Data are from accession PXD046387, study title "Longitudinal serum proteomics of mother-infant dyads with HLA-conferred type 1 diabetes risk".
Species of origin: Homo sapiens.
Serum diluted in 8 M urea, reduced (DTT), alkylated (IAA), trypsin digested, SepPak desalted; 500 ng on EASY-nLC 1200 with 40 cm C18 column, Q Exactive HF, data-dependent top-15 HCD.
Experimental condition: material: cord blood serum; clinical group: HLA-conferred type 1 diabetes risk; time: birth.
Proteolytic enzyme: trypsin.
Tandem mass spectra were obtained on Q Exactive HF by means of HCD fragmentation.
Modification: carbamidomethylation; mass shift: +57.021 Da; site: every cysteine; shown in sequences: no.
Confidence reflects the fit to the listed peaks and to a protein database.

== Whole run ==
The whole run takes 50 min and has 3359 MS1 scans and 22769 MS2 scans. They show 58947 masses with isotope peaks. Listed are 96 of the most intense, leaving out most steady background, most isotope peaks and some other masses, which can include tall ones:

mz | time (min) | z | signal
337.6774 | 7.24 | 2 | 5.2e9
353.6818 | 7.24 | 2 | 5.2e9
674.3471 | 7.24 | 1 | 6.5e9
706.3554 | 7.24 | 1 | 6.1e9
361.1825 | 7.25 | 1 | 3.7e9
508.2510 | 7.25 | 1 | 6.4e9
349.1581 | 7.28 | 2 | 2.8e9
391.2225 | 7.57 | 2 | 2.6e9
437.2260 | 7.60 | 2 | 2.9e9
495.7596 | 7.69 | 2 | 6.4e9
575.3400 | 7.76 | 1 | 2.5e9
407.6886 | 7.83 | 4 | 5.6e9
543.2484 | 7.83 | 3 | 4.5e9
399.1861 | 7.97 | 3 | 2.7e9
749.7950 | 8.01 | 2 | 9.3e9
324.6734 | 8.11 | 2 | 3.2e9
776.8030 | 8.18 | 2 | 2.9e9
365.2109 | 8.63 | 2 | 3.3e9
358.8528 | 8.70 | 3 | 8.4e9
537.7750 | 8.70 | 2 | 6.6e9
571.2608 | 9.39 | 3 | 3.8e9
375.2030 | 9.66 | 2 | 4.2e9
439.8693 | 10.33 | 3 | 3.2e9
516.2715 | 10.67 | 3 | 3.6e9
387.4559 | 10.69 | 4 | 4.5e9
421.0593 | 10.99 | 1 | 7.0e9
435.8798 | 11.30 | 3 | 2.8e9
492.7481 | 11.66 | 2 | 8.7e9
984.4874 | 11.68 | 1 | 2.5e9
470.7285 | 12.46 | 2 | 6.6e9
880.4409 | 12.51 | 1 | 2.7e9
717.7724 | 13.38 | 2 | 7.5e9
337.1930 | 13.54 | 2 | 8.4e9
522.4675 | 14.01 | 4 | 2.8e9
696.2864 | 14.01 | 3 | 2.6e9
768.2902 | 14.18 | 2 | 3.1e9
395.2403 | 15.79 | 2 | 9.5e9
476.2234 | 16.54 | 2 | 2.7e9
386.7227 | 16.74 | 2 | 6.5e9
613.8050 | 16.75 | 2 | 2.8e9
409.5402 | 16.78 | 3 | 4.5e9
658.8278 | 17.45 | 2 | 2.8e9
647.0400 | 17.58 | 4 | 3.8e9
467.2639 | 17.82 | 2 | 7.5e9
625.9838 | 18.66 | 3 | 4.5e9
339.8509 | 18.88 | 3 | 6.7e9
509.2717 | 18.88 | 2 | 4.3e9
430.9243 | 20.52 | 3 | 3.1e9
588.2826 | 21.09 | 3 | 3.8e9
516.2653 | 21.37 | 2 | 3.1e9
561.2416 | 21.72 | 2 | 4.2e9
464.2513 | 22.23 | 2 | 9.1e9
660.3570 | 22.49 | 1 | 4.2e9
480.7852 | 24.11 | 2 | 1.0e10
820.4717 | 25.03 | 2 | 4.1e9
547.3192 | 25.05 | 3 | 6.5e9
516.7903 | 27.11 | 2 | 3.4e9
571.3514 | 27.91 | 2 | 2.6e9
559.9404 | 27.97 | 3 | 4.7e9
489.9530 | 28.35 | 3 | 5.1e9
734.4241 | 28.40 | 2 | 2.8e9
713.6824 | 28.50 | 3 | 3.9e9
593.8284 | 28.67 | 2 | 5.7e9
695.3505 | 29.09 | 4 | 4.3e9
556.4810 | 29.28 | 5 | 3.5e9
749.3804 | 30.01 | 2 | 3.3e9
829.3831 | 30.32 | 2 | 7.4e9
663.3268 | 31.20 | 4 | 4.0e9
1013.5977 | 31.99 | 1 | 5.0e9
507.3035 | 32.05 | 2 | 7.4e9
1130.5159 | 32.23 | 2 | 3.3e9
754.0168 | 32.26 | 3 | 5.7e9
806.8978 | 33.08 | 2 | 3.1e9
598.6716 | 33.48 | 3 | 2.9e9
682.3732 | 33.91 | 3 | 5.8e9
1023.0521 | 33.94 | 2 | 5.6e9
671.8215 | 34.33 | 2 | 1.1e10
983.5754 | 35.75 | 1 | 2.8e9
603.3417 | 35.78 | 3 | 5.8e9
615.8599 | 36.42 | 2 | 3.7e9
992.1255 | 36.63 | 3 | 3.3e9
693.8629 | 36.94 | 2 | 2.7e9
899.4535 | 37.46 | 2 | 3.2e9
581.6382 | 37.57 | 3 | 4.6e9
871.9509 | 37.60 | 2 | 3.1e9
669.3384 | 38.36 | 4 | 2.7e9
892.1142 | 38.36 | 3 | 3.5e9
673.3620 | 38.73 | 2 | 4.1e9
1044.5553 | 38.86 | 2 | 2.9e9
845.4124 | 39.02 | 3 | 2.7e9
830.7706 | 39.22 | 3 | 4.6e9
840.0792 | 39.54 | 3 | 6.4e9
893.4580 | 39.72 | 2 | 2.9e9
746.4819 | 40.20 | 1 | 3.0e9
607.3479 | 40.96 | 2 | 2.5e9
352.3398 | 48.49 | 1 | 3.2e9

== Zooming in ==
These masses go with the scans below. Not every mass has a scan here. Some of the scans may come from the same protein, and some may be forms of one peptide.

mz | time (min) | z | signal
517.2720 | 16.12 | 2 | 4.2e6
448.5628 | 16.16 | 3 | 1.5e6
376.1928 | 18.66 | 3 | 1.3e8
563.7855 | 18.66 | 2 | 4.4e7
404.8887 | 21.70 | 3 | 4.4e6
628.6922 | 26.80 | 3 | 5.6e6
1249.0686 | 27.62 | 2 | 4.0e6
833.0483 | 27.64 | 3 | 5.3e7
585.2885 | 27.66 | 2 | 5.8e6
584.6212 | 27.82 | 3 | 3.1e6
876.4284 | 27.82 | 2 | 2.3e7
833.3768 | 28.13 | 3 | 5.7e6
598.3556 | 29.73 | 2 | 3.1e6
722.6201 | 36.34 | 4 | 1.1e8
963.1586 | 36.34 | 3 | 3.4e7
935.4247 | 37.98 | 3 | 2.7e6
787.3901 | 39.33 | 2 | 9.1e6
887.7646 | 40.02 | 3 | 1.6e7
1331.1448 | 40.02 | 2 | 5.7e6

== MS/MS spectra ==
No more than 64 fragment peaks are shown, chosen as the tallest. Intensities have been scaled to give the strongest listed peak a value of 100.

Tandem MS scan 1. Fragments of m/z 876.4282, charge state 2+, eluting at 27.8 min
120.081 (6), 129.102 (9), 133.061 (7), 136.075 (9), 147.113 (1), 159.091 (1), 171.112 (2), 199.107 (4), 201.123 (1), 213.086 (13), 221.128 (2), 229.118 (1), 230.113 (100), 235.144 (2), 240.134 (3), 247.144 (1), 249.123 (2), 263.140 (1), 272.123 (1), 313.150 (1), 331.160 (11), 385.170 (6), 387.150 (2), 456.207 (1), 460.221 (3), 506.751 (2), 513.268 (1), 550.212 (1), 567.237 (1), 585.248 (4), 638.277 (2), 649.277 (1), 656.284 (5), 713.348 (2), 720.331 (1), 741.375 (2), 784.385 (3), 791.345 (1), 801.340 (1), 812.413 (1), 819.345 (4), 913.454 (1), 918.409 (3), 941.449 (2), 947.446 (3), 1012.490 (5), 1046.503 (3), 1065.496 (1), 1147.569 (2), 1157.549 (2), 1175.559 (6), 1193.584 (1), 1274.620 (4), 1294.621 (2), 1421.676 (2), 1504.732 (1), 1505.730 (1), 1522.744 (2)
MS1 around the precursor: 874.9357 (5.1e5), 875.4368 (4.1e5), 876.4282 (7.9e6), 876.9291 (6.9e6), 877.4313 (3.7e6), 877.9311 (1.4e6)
Annotation:
133.061 → y1
230.113 → y2
331.160 → y3
229.118 → b2
741.375 → b7
812.413 → b8
941.449 → b9
1012.490 → b10
506.751 → b10(2+)
1175.559 → b11
1274.620 → b12
1421.676 → b13
1522.744 → b14
213.086 → y2-17
313.150 → y3-18
460.221 → y4-18
1157.549 → b11-18
1504.732 → b14-18
1505.730 → b14-17
201.123 → a2
171.112 → int PT-28
199.107 → int PT
221.128 → int FT-28
235.144 → int YV-28
247.144 → int VF
249.123 → int FT
263.140 → int YV
272.123 → int AEA
385.170 → int PTAD
387.150 → int ADAE
456.207 → int PTADA
585.248 → int PTADAE
120.081 → Imm-F
136.075 → Imm-Y
First choice: VEKPTADAEAYVFTPN (high, 99%)
From: Complement C1s subcomponent (C1S, P09871)

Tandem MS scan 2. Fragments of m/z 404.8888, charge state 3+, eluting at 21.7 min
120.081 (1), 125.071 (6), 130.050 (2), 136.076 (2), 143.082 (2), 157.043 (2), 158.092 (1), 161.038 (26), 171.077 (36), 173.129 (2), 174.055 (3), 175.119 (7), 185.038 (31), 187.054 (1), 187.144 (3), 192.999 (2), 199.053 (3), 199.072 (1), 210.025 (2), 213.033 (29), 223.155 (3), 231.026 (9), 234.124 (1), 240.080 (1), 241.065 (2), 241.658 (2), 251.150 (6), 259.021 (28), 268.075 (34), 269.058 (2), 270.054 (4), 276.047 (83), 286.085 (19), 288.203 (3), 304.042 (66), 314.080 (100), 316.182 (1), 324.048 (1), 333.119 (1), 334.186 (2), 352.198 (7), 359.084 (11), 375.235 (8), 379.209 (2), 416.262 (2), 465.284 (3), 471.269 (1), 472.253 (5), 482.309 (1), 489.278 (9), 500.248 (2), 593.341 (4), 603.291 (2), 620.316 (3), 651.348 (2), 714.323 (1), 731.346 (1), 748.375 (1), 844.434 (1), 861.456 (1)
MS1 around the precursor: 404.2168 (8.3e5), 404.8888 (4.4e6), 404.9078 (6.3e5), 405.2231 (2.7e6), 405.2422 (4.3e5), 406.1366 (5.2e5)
Annotation:
175.119 → y1
288.203 → y2
375.235 → y3
489.278 → y4
620.316 → y5
748.375 → y6
861.456 → y7
352.198 → b3
465.284 → b4
593.341 → b5
158.092 → y1-17
471.269 → y4-18
472.253 → y4-17
603.291 → y5-17
731.346 → y6-17
844.434 → y7-17
334.186 → b3-18
187.144 → a2
First choice: TLHLQMNSLR (fairly high, 90%)
From: Probable non-functional immunoglobulin heavy variable 3-38-3 (IGHV3-38-3, P0DTE1)

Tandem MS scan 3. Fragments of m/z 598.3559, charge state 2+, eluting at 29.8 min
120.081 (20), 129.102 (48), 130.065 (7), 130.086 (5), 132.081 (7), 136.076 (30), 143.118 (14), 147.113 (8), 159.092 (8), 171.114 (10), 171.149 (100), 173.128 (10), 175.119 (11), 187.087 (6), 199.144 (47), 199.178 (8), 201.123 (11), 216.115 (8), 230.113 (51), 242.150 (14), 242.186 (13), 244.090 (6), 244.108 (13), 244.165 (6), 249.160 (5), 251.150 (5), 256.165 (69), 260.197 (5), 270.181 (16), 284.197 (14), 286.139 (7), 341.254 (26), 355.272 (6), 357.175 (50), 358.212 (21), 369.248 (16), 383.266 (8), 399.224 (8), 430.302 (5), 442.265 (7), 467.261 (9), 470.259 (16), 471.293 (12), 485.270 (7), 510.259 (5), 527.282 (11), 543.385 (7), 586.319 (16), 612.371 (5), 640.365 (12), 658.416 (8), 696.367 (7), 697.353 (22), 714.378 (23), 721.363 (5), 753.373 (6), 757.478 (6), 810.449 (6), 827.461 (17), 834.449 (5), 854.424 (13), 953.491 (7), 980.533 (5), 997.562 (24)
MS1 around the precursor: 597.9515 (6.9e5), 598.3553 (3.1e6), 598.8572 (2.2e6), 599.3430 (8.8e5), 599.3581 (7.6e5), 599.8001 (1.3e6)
Annotation:
230.113 → y2
358.212 → y3
471.293 → y4
586.319 → y5
714.378 → y6
827.461 → y7
997.562 → y9
199.144 → b2
256.165 → b3
369.248 → b4
696.367 → y6-18
697.353 → y6-17
980.533 → y9-17
171.149 → a2
341.254 → a4
143.118 → int GL-28
171.114 → int GL
242.150 → int IQ
242.186 → int LK
270.181 → int VGL
284.197 → int GLI
357.175 → int IQD
383.266 → int VGLI
470.259 → int LIQD
485.270 → int QDLK
First choice: VVGLIQDLKPN (high, 99%)
From: Thyroxine-binding globulin (SERPINA7, P05543)

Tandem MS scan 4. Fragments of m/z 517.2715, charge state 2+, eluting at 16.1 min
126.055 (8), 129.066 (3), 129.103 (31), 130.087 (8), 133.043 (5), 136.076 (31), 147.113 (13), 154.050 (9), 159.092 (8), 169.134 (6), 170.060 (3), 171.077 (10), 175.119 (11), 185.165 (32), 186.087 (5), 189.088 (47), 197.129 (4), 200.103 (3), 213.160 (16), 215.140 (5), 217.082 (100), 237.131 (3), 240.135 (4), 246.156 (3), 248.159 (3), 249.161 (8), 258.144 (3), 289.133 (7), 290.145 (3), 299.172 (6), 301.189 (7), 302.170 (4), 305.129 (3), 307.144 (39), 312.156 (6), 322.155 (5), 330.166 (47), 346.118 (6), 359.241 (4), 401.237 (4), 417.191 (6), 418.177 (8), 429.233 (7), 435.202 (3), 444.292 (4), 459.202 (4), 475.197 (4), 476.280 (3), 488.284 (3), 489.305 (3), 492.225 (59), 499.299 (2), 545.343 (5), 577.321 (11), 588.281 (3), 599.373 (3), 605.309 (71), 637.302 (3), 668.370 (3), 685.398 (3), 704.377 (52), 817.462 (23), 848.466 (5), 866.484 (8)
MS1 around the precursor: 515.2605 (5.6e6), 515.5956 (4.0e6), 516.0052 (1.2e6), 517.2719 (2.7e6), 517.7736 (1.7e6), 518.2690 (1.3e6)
Annotation:
147.113 → y1
307.144 → y2
435.202 → y3
492.225 → y4
605.309 → y5
704.377 → y6
817.462 → y7
217.082 → b2
330.166 → b3
429.233 → b4
129.103 → y1-18
130.087 → y1-17
289.133 → y2-18
417.191 → y3-18
418.177 → y3-17
475.197 → y4-17
588.281 → y5-17
312.156 → b3-18
189.088 → a2
302.170 → a3
401.237 → a4
185.165 → int IV-28
186.087 → int GQ
213.160 → int IV
299.172 → int IGQ
346.118 → int GQC
459.202 → int IGQC
133.043 → Imm-C(cam)
First choice: SEIVIGQCK (high, 99%)
From: Histidine-rich glycoprotein (HRG, P04196)

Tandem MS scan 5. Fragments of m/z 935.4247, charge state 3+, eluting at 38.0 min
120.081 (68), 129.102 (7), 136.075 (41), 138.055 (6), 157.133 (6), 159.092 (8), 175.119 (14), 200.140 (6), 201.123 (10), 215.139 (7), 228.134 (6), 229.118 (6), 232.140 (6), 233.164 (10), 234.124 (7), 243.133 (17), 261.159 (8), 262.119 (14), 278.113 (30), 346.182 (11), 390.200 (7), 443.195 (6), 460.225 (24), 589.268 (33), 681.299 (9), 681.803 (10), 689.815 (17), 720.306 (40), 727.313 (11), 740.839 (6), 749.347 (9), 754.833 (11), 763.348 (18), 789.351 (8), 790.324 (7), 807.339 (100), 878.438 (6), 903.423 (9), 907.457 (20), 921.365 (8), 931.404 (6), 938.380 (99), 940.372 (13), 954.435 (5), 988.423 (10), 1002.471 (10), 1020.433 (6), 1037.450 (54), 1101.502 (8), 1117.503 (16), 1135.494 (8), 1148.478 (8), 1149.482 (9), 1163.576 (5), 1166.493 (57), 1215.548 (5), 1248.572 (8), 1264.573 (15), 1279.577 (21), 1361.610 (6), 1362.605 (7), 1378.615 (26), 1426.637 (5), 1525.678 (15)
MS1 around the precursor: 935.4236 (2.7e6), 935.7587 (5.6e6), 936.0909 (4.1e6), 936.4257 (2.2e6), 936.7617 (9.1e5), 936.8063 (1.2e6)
Annotation:
175.119 → y1
232.140 → y2
346.182 → y3
460.225 → y4
589.268 → y5
720.306 → y6
807.339 → y7
938.380 → y8
1037.450 → y9
1166.493 → y10
1279.577 → y11
1426.637 → y12
278.113 → b2
1002.471 → b9
1117.503 → b10
1264.573 → b11
1378.615 → b12
689.815 → b12(2+)
1525.678 → b13
763.348 → b13(2+)
443.195 → y4-17
1148.478 → y10-18
681.299 → b12-17(2+)
754.833 → b13-17(2+)
200.140 → int NL-28
201.123 → int EV-28
215.139 → int LE-28
228.134 → int NL
229.118 → int EV
233.164 → int FL-28
234.124 → int FN-28
243.133 → int LE
261.159 → int FL
262.119 → int FN
390.200 → int FLE
120.081 → Imm-F
136.075 → Imm-Y
681.803 → b12-17(2+) 13C
1149.482 → y10-18 13C
First choice: YNLGFGHNVDFNFLEVMSMENNGR (high, 99%)
From: Inter-alpha-trypsin inhibitor heavy chain H1 (ITIH1, P19827)

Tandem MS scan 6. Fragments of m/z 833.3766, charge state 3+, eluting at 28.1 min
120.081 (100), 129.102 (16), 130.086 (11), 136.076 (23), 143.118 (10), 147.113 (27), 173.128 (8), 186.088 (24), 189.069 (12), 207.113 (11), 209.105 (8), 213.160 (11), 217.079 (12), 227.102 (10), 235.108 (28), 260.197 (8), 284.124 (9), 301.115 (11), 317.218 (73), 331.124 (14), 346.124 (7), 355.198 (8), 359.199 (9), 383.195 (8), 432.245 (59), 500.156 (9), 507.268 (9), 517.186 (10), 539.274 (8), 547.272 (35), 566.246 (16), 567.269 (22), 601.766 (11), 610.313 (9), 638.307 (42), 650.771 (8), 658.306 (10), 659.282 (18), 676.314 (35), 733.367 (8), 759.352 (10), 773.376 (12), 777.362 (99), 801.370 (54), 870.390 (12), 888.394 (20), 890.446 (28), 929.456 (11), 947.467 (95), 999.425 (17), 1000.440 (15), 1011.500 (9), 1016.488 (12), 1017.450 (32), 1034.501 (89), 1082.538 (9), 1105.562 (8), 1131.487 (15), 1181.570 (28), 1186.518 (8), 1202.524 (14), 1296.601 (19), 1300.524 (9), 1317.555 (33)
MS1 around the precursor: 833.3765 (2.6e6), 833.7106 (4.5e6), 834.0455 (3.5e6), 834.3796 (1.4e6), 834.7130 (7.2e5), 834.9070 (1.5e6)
Annotation:
147.113 → y1
260.197 → y2
317.218 → y3
432.245 → y4
547.272 → y5
676.314 → y6
777.362 → y7
890.446 → y8
947.467 → y9
1034.501 → y10
1181.570 → y11
1296.601 → y12
189.069 → b2
567.269 → b5
638.307 → b6
801.370 → b7
1017.450 → b9
1131.487 → b10
566.246 → b10(2+)
1202.524 → b11
601.766 → b11(2+)
1317.555 → b12
659.282 → b12(2+)
129.102 → y1-18
130.086 → y1-17
658.306 → y6-18
759.352 → y7-18
929.456 → y9-18
1016.488 → y10-18
870.390 → b8-18
999.425 → b9-18
1300.524 → b12-17
650.771 → b12-17(2+)
539.274 → a5
610.313 → a6
773.376 → a7
186.088 → int NA
207.113 → int AY-28
209.105 → int HA
235.108 → int AY
301.115 → int NAD
331.124 → int SEN
346.124 → int TED
120.081 → Imm-F
136.076 → Imm-Y
First choice: MGIQHAYSENADFSGLTEDN(deam)GLK (high, 99%)
From: Thyroxine-binding globulin (SERPINA7, P05543)

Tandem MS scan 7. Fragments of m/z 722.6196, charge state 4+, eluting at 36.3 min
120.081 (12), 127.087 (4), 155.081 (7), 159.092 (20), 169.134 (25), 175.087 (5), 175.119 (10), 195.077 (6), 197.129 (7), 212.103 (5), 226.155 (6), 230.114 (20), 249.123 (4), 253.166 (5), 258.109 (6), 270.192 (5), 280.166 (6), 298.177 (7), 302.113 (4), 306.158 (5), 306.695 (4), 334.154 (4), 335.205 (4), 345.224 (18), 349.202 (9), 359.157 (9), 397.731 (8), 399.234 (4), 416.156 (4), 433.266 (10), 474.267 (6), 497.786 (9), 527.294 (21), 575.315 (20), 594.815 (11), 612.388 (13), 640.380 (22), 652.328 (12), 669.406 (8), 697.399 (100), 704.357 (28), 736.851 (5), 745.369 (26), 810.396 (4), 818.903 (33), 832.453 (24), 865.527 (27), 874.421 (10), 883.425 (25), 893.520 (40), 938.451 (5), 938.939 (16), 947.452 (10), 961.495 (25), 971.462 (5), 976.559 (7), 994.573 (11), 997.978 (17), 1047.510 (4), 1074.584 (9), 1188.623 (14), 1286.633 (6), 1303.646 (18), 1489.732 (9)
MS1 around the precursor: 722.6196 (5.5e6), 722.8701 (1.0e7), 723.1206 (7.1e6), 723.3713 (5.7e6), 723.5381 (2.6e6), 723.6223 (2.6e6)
Annotation:
175.119 → y1
345.224 → y3
474.267 → y4
575.315 → y5
704.357 → y6
832.453 → y7
961.495 → y8
1074.584 → y9
1188.623 → y10
594.815 → y10(2+)
1303.646 → y11
652.328 → y11(2+)
1489.732 → y12
745.369 → y12(2+)
818.903 → y13(2+)
883.425 → y14(2+)
947.452 → y15(2+)
997.978 → y16(2+)
1047.510 → y17(2+)
270.192 → b2
399.234 → b3
527.294 → b4
640.380 → b5
697.399 → b6
349.202 → b6(2+)
397.731 → b7(2+)
893.520 → b8
994.573 → b9
497.786 → b9(2+)
1286.633 → y11-17
736.851 → y12-17(2+)
810.396 → y13-17(2+)
874.421 → y14-18(2+)
938.451 → y15-18(2+)
938.939 → y15-17(2+)
253.166 → b2-17
127.087 → b2-17(2+)
976.559 → b9-18
669.406 → a6
865.527 → a8
155.081 → int GP
169.134 → int PV-28
197.129 → int PV
212.103 → int TQ-18
230.114 → int TQ
258.109 → int EQ
280.166 → int PVT-18
298.177 → int PVT
302.113 → int WD
306.158 → int FW-28
334.154 → int FW
359.157 → int TQE
416.156 → int WDN
120.081 → Imm-F
159.092 → Imm-W
First choice: LREQLGPVTQEFWDNLEKETEGLR (high, 99%)
From: Apolipoprotein A-I (APOA1, P02647)

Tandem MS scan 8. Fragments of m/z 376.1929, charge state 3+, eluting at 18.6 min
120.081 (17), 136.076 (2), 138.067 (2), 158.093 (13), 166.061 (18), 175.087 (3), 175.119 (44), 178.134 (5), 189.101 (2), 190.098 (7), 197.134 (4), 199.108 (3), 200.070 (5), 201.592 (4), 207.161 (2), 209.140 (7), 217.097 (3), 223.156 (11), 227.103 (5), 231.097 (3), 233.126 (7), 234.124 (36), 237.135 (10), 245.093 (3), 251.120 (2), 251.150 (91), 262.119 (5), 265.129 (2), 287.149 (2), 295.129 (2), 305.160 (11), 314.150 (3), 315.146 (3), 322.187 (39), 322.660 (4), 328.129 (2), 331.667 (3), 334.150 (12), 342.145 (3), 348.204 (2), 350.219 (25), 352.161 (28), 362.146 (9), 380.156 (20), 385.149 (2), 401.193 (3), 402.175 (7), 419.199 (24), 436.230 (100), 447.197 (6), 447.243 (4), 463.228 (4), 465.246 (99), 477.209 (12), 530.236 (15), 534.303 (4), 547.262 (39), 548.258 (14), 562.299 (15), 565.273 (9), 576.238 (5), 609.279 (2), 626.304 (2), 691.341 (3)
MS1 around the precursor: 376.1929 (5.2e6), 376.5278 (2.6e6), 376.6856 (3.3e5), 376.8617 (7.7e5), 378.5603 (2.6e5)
Annotation:
175.119 → y1
322.187 → y2
436.230 → y3
565.273 → y4
331.667 → y5(2+)
251.150 → b2
350.219 → b3
465.246 → b4
233.126 → b4(2+)
562.299 → b5
691.341 → b6
158.093 → y1-17
305.160 → y2-17
419.199 → y3-17
547.262 → y4-18
322.660 → y5-18(2+)
223.156 → a2
534.303 → a5
199.108 → int PE-28
209.140 → int HV-28
227.103 → int PE
234.124 → int NF-28
237.135 → int HV
262.119 → int NF
352.161 → int HVD
120.081 → Imm-F
First choice: LHVDPENFR (high, 99%)
From: Hemoglobin subunit beta (HBB, P68871) (or a close relative)

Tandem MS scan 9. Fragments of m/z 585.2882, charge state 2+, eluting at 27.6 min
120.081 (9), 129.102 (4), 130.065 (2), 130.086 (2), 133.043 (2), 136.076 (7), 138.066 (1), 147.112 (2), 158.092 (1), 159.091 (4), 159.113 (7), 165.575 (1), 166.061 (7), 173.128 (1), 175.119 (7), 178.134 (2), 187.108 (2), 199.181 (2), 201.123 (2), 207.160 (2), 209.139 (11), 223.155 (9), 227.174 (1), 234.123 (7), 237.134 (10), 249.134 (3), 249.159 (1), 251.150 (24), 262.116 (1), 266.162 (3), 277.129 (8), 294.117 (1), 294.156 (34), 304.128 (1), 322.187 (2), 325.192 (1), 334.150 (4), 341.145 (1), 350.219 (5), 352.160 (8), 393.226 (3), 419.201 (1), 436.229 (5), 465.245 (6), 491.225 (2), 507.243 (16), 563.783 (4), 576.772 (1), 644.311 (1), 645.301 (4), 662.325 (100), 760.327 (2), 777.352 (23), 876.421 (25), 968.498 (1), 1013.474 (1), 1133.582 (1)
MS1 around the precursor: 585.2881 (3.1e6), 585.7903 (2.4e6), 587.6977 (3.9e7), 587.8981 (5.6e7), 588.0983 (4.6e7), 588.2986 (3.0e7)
Relative to scan 8, this peptide measures about 43.00 Da heavier. Recurring here: that scan's y1, y2 and y3. Moved by the same mass: scan 8's b2 to 294.156, b3 to 393.226.
Annotation:
175.119 → y1
322.187 → y2
436.229 → y3
662.325 → y5
777.352 → y6
876.421 → y7
1013.474 → y8
507.243 → y8(2+)
294.156 → b2
393.226 → b3
158.092 → y1-17
419.201 → y3-17
644.311 → y5-18
645.301 → y5-17
760.327 → y6-17
129.102 → a1
266.162 → a2
576.772 → precursor-17(2+)
209.139 → int HV-28
234.123 → int NF-28
237.134 → int HV
262.116 → int NF
341.145 → int PEN
352.160 → int HVD
120.081 → Imm-F
First choice: (carb)-LHVDPENFR (fairly high, 90%)
From: Hemoglobin subunit beta (HBB, P68871) (or a close relative)

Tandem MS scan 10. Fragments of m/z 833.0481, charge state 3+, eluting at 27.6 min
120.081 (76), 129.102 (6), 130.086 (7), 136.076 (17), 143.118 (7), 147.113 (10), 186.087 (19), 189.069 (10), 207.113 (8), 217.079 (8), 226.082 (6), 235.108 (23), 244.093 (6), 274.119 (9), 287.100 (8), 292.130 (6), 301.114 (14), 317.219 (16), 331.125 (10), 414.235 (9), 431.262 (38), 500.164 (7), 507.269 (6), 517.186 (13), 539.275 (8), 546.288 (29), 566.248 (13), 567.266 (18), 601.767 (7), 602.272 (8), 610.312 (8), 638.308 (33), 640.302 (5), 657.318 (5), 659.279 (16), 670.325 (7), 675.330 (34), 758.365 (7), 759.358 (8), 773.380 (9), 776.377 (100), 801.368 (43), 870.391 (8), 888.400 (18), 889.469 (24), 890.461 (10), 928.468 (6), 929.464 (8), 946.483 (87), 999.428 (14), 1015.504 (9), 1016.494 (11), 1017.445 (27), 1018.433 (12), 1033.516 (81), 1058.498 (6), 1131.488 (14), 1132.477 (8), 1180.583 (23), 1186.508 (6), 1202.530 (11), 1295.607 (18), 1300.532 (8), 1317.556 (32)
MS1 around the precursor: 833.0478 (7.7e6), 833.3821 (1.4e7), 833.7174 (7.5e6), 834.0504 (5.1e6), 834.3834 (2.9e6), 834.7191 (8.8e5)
Compared with scan 6, the neutral mass is about 0.99 Da lighter. Shared peaks include scan 6's b10, b10(2+), b11, b11(2+), b12, b12(2+), y1 and y3. Shifted by that mass: scan 6's y4 to 431.262, y5 to 546.288, y6 to 675.330, y7 to 776.377, y8 to 889.469.
Annotation:
147.113 → y1
317.219 → y3
431.262 → y4
546.288 → y5
675.330 → y6
776.377 → y7
889.469 → y8
946.483 → y9
1033.516 → y10
1180.583 → y11
1295.607 → y12
189.069 → b2
567.266 → b5
638.308 → b6
801.368 → b7
888.400 → b8
1017.445 → b9
1131.488 → b10
566.248 → b10(2+)
1202.530 → b11
601.767 → b11(2+)
1317.556 → b12
659.279 → b12(2+)
129.102 → y1-18
130.086 → y1-17
414.235 → y4-17
657.318 → y6-18
758.365 → y7-18
759.358 → y7-17
928.468 → y9-18
929.464 → y9-17
1015.504 → y10-18
1016.494 → y10-17
870.391 → b8-18
999.428 → b9-18
1300.532 → b12-17
539.275 → a5
610.312 → a6
773.380 → a7
186.087 → int NA
207.113 → int AY-28
226.082 → int EN-18
235.108 → int AY
244.093 → int EN
274.119 → int FSG-18
287.100 → int DNG
292.130 → int FSG
301.114 → int NAD
331.125 → int SEN
120.081 → Imm-F
136.076 → Imm-Y
602.272 → b11(2+) 13C
First choice: MGIQHAYSENADFSGLTEDNGLK (high, 99%)
From: Thyroxine-binding globulin (SERPINA7, P05543)

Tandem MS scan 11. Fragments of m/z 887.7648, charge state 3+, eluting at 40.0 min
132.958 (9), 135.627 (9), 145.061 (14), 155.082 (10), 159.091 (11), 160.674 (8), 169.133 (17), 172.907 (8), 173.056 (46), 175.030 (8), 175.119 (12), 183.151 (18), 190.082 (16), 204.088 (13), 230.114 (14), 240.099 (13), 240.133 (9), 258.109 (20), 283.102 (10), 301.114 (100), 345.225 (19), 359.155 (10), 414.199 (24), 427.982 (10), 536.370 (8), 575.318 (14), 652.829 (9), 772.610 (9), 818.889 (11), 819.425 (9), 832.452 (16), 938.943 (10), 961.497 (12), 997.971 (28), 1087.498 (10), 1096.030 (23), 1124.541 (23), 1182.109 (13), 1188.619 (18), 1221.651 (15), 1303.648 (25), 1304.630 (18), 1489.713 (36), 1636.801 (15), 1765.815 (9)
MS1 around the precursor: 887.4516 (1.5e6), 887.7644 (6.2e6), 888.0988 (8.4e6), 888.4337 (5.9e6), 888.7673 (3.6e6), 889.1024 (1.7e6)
Compared with scan 7, this peptide measures about 226.18 Da lighter. Recurring here: that scan's y5, y7, y8, y10, y11, y12, y13(2+) and y16(2+). Shifted by that mass: that scan's b3 to 173.056 (b1 here), b4 to 301.114 (b2 here), b5 to 414.199 (b3 here).
Annotation:
175.119 → y1
345.225 → y3
575.318 → y5
832.452 → y7
961.497 → y8
1188.619 → y10
1303.648 → y11
1489.713 → y12
1636.801 → y13
818.889 → y13(2+)
1765.815 → y14
997.971 → y16(2+)
1096.030 → y18(2+)
1124.541 → y19(2+)
173.056 → b1
301.114 → b2
414.199 → b3
938.943 → y15-17(2+)
283.102 → b2-18
145.061 → a1
155.082 → int GP
230.114 → int TQ
240.099 → int QE-18
258.109 → int QE
359.155 → int TQE
159.091 → Imm-W
First choice: (carb)-EQLGPVTQEFWDNLEKETEGLR (fairly high, 90%)
From: Apolipoprotein A-I (APOA1, P02647)

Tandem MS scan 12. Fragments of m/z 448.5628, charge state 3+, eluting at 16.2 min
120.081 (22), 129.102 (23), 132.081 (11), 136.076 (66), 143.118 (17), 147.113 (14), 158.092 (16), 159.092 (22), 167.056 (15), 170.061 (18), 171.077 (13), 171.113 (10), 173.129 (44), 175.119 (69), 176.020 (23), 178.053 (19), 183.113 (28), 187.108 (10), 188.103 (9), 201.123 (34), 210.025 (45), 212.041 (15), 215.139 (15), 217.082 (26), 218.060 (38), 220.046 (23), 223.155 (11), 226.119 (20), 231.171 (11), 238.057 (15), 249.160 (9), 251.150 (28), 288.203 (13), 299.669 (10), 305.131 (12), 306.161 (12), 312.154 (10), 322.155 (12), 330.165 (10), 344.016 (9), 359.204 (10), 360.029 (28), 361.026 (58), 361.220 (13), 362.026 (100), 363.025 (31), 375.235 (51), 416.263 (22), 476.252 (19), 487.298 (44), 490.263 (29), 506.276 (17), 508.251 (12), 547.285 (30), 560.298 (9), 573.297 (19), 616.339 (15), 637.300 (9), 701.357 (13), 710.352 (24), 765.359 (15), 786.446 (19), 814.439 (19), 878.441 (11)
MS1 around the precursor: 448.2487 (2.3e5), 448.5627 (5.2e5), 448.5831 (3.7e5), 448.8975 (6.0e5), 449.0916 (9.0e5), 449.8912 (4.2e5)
Compared with scan 2, this peptide measures about 131.02 Da heavier. Recurring here: scan 2's y1, y2 and y3.
Annotation:
175.119 → y1
288.203 → y2
375.235 → y3
490.263 → y4
637.300 → y5
765.359 → y6
878.441 → y7
508.251 → y8(2+)
158.092 → y1-17
573.297 → y5-64
701.357 → y6-64
814.439 → y7-64
476.252 → y8-64(2+)
312.154 → b3-17
188.103 → a2
First choice: NTLHLQM(ox)N(deam)SLR (high, 99%)
From: Probable non-functional immunoglobulin heavy variable 3-38-3 (IGHV3-38-3, P0DTE1)

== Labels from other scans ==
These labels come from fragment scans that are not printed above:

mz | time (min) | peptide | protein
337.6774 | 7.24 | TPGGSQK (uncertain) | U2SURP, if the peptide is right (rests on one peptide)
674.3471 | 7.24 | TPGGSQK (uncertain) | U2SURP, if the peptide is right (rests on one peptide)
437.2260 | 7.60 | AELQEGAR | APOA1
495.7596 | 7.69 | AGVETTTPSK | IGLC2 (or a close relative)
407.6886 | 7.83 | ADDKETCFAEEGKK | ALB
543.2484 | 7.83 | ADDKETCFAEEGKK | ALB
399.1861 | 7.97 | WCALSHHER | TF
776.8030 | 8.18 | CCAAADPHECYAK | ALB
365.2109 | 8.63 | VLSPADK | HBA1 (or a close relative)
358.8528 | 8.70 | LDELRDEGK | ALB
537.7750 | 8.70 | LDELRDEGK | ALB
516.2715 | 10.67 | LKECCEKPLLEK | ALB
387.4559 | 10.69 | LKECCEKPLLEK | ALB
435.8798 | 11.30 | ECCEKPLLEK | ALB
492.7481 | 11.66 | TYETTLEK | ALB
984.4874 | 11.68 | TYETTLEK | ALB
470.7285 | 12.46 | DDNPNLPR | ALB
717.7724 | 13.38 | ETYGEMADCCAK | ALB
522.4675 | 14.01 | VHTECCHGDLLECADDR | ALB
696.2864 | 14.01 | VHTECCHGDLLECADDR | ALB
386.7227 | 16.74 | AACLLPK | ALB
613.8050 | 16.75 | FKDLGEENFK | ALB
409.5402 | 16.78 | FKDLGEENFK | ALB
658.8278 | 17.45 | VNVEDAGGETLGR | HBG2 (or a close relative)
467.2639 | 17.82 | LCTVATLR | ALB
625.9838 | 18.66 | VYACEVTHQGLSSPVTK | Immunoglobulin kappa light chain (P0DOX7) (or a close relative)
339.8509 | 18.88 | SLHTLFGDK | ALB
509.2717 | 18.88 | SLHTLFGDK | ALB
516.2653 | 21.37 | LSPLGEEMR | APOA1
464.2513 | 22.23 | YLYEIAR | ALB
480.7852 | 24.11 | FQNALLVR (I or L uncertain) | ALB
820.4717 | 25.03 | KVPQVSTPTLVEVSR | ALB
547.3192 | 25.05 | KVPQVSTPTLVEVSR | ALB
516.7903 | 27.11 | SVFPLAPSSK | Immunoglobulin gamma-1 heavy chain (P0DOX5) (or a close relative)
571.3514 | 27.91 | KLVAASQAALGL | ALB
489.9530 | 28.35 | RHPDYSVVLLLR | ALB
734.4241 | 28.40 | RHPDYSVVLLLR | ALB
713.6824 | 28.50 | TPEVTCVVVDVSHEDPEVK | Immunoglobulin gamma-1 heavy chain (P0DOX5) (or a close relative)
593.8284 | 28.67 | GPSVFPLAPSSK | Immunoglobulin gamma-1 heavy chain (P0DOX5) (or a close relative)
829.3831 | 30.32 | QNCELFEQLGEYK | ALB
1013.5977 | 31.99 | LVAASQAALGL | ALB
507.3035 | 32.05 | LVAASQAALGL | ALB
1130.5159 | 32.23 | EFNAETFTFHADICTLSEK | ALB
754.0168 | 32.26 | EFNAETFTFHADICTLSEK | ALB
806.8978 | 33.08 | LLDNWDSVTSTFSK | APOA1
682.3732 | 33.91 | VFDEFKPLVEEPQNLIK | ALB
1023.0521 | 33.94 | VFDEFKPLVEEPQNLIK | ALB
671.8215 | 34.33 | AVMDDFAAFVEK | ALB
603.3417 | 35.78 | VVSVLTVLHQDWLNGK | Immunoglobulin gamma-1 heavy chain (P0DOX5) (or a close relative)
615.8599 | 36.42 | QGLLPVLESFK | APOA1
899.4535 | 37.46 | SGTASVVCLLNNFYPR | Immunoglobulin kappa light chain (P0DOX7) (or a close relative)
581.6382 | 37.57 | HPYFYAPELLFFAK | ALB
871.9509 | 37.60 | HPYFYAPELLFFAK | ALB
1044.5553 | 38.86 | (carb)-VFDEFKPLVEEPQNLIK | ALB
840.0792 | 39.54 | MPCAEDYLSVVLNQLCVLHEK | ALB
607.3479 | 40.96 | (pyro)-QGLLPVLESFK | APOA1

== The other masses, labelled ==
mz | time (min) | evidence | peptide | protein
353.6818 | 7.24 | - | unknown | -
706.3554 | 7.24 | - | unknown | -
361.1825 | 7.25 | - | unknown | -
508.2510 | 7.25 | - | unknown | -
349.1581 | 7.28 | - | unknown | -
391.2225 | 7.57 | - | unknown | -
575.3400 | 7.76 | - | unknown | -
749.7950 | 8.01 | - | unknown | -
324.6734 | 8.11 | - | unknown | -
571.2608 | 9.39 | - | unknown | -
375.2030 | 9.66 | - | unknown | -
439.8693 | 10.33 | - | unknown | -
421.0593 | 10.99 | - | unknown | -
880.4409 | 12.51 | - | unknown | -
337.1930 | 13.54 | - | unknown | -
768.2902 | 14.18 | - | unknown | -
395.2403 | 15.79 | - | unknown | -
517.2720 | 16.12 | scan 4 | SEIVIGQCK | HRG
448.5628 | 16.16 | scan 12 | NTLHLQM(ox)N(deam)SLR | IGHV3-38-3
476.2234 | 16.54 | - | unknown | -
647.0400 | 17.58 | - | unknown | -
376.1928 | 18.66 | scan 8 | LHVDPENFR | HBB (or a close relative)
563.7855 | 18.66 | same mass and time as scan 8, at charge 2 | LHVDPENFR | HBB (or a close relative)
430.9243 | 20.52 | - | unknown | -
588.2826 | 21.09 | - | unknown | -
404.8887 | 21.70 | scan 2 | TLHLQMNSLR | IGHV3-38-3
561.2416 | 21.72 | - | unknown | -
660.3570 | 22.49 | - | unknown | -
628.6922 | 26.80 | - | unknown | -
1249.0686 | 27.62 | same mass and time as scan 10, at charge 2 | MGIQHAYSENADFSGLTEDNGLK | SERPINA7
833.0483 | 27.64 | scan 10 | MGIQHAYSENADFSGLTEDNGLK | SERPINA7
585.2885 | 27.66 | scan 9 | (carb)-LHVDPENFR | HBB (or a close relative)
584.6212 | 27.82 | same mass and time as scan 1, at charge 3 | VEKPTADAEAYVFTPN | C1S
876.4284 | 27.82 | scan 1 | VEKPTADAEAYVFTPN | C1S
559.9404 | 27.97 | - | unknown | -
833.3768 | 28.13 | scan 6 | MGIQHAYSENADFSGLTEDN(deam)GLK | SERPINA7
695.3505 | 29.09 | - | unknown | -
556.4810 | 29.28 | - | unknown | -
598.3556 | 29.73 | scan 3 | VVGLIQDLKPN | SERPINA7
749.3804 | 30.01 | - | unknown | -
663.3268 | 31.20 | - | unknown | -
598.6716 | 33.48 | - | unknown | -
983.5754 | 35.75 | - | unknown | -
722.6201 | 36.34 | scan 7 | LREQLGPVTQEFWDNLEKETEGLR | APOA1
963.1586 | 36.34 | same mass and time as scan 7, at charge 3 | LREQLGPVTQEFWDNLEKETEGLR | APOA1
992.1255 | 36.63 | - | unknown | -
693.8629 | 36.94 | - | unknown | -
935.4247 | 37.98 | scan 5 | YNLGFGHNVDFNFLEVMSMENNGR | ITIH1
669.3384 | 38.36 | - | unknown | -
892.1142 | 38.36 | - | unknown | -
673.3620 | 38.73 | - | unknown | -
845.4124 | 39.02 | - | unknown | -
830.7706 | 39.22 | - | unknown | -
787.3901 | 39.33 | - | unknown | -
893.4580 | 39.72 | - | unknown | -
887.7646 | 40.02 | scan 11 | (carb)-EQLGPVTQEFWDNLEKETEGLR | APOA1
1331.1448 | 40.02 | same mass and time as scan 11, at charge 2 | (carb)-EQLGPVTQEFWDNLEKETEGLR | APOA1
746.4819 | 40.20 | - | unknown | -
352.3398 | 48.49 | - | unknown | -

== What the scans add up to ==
- Scans 2 and 12: 2 peptides of Probable non-functional immunoglobulin heavy variable 3-38-3 (IGHV3-38-3, P0DTE1). These scans cover residues 94-104 of its 115 residues.
- Scans 3, 6 and 10: 2 peptides of Thyroxine-binding globulin (SERPINA7, P05543). These scans cover residues 185-195 and 323-345 of its 415 residues.
- Scans 7 and 11: 2 peptides of Apolipoprotein A-I (APOA1, P02647). These scans cover residues 84-107 of its 267 residues.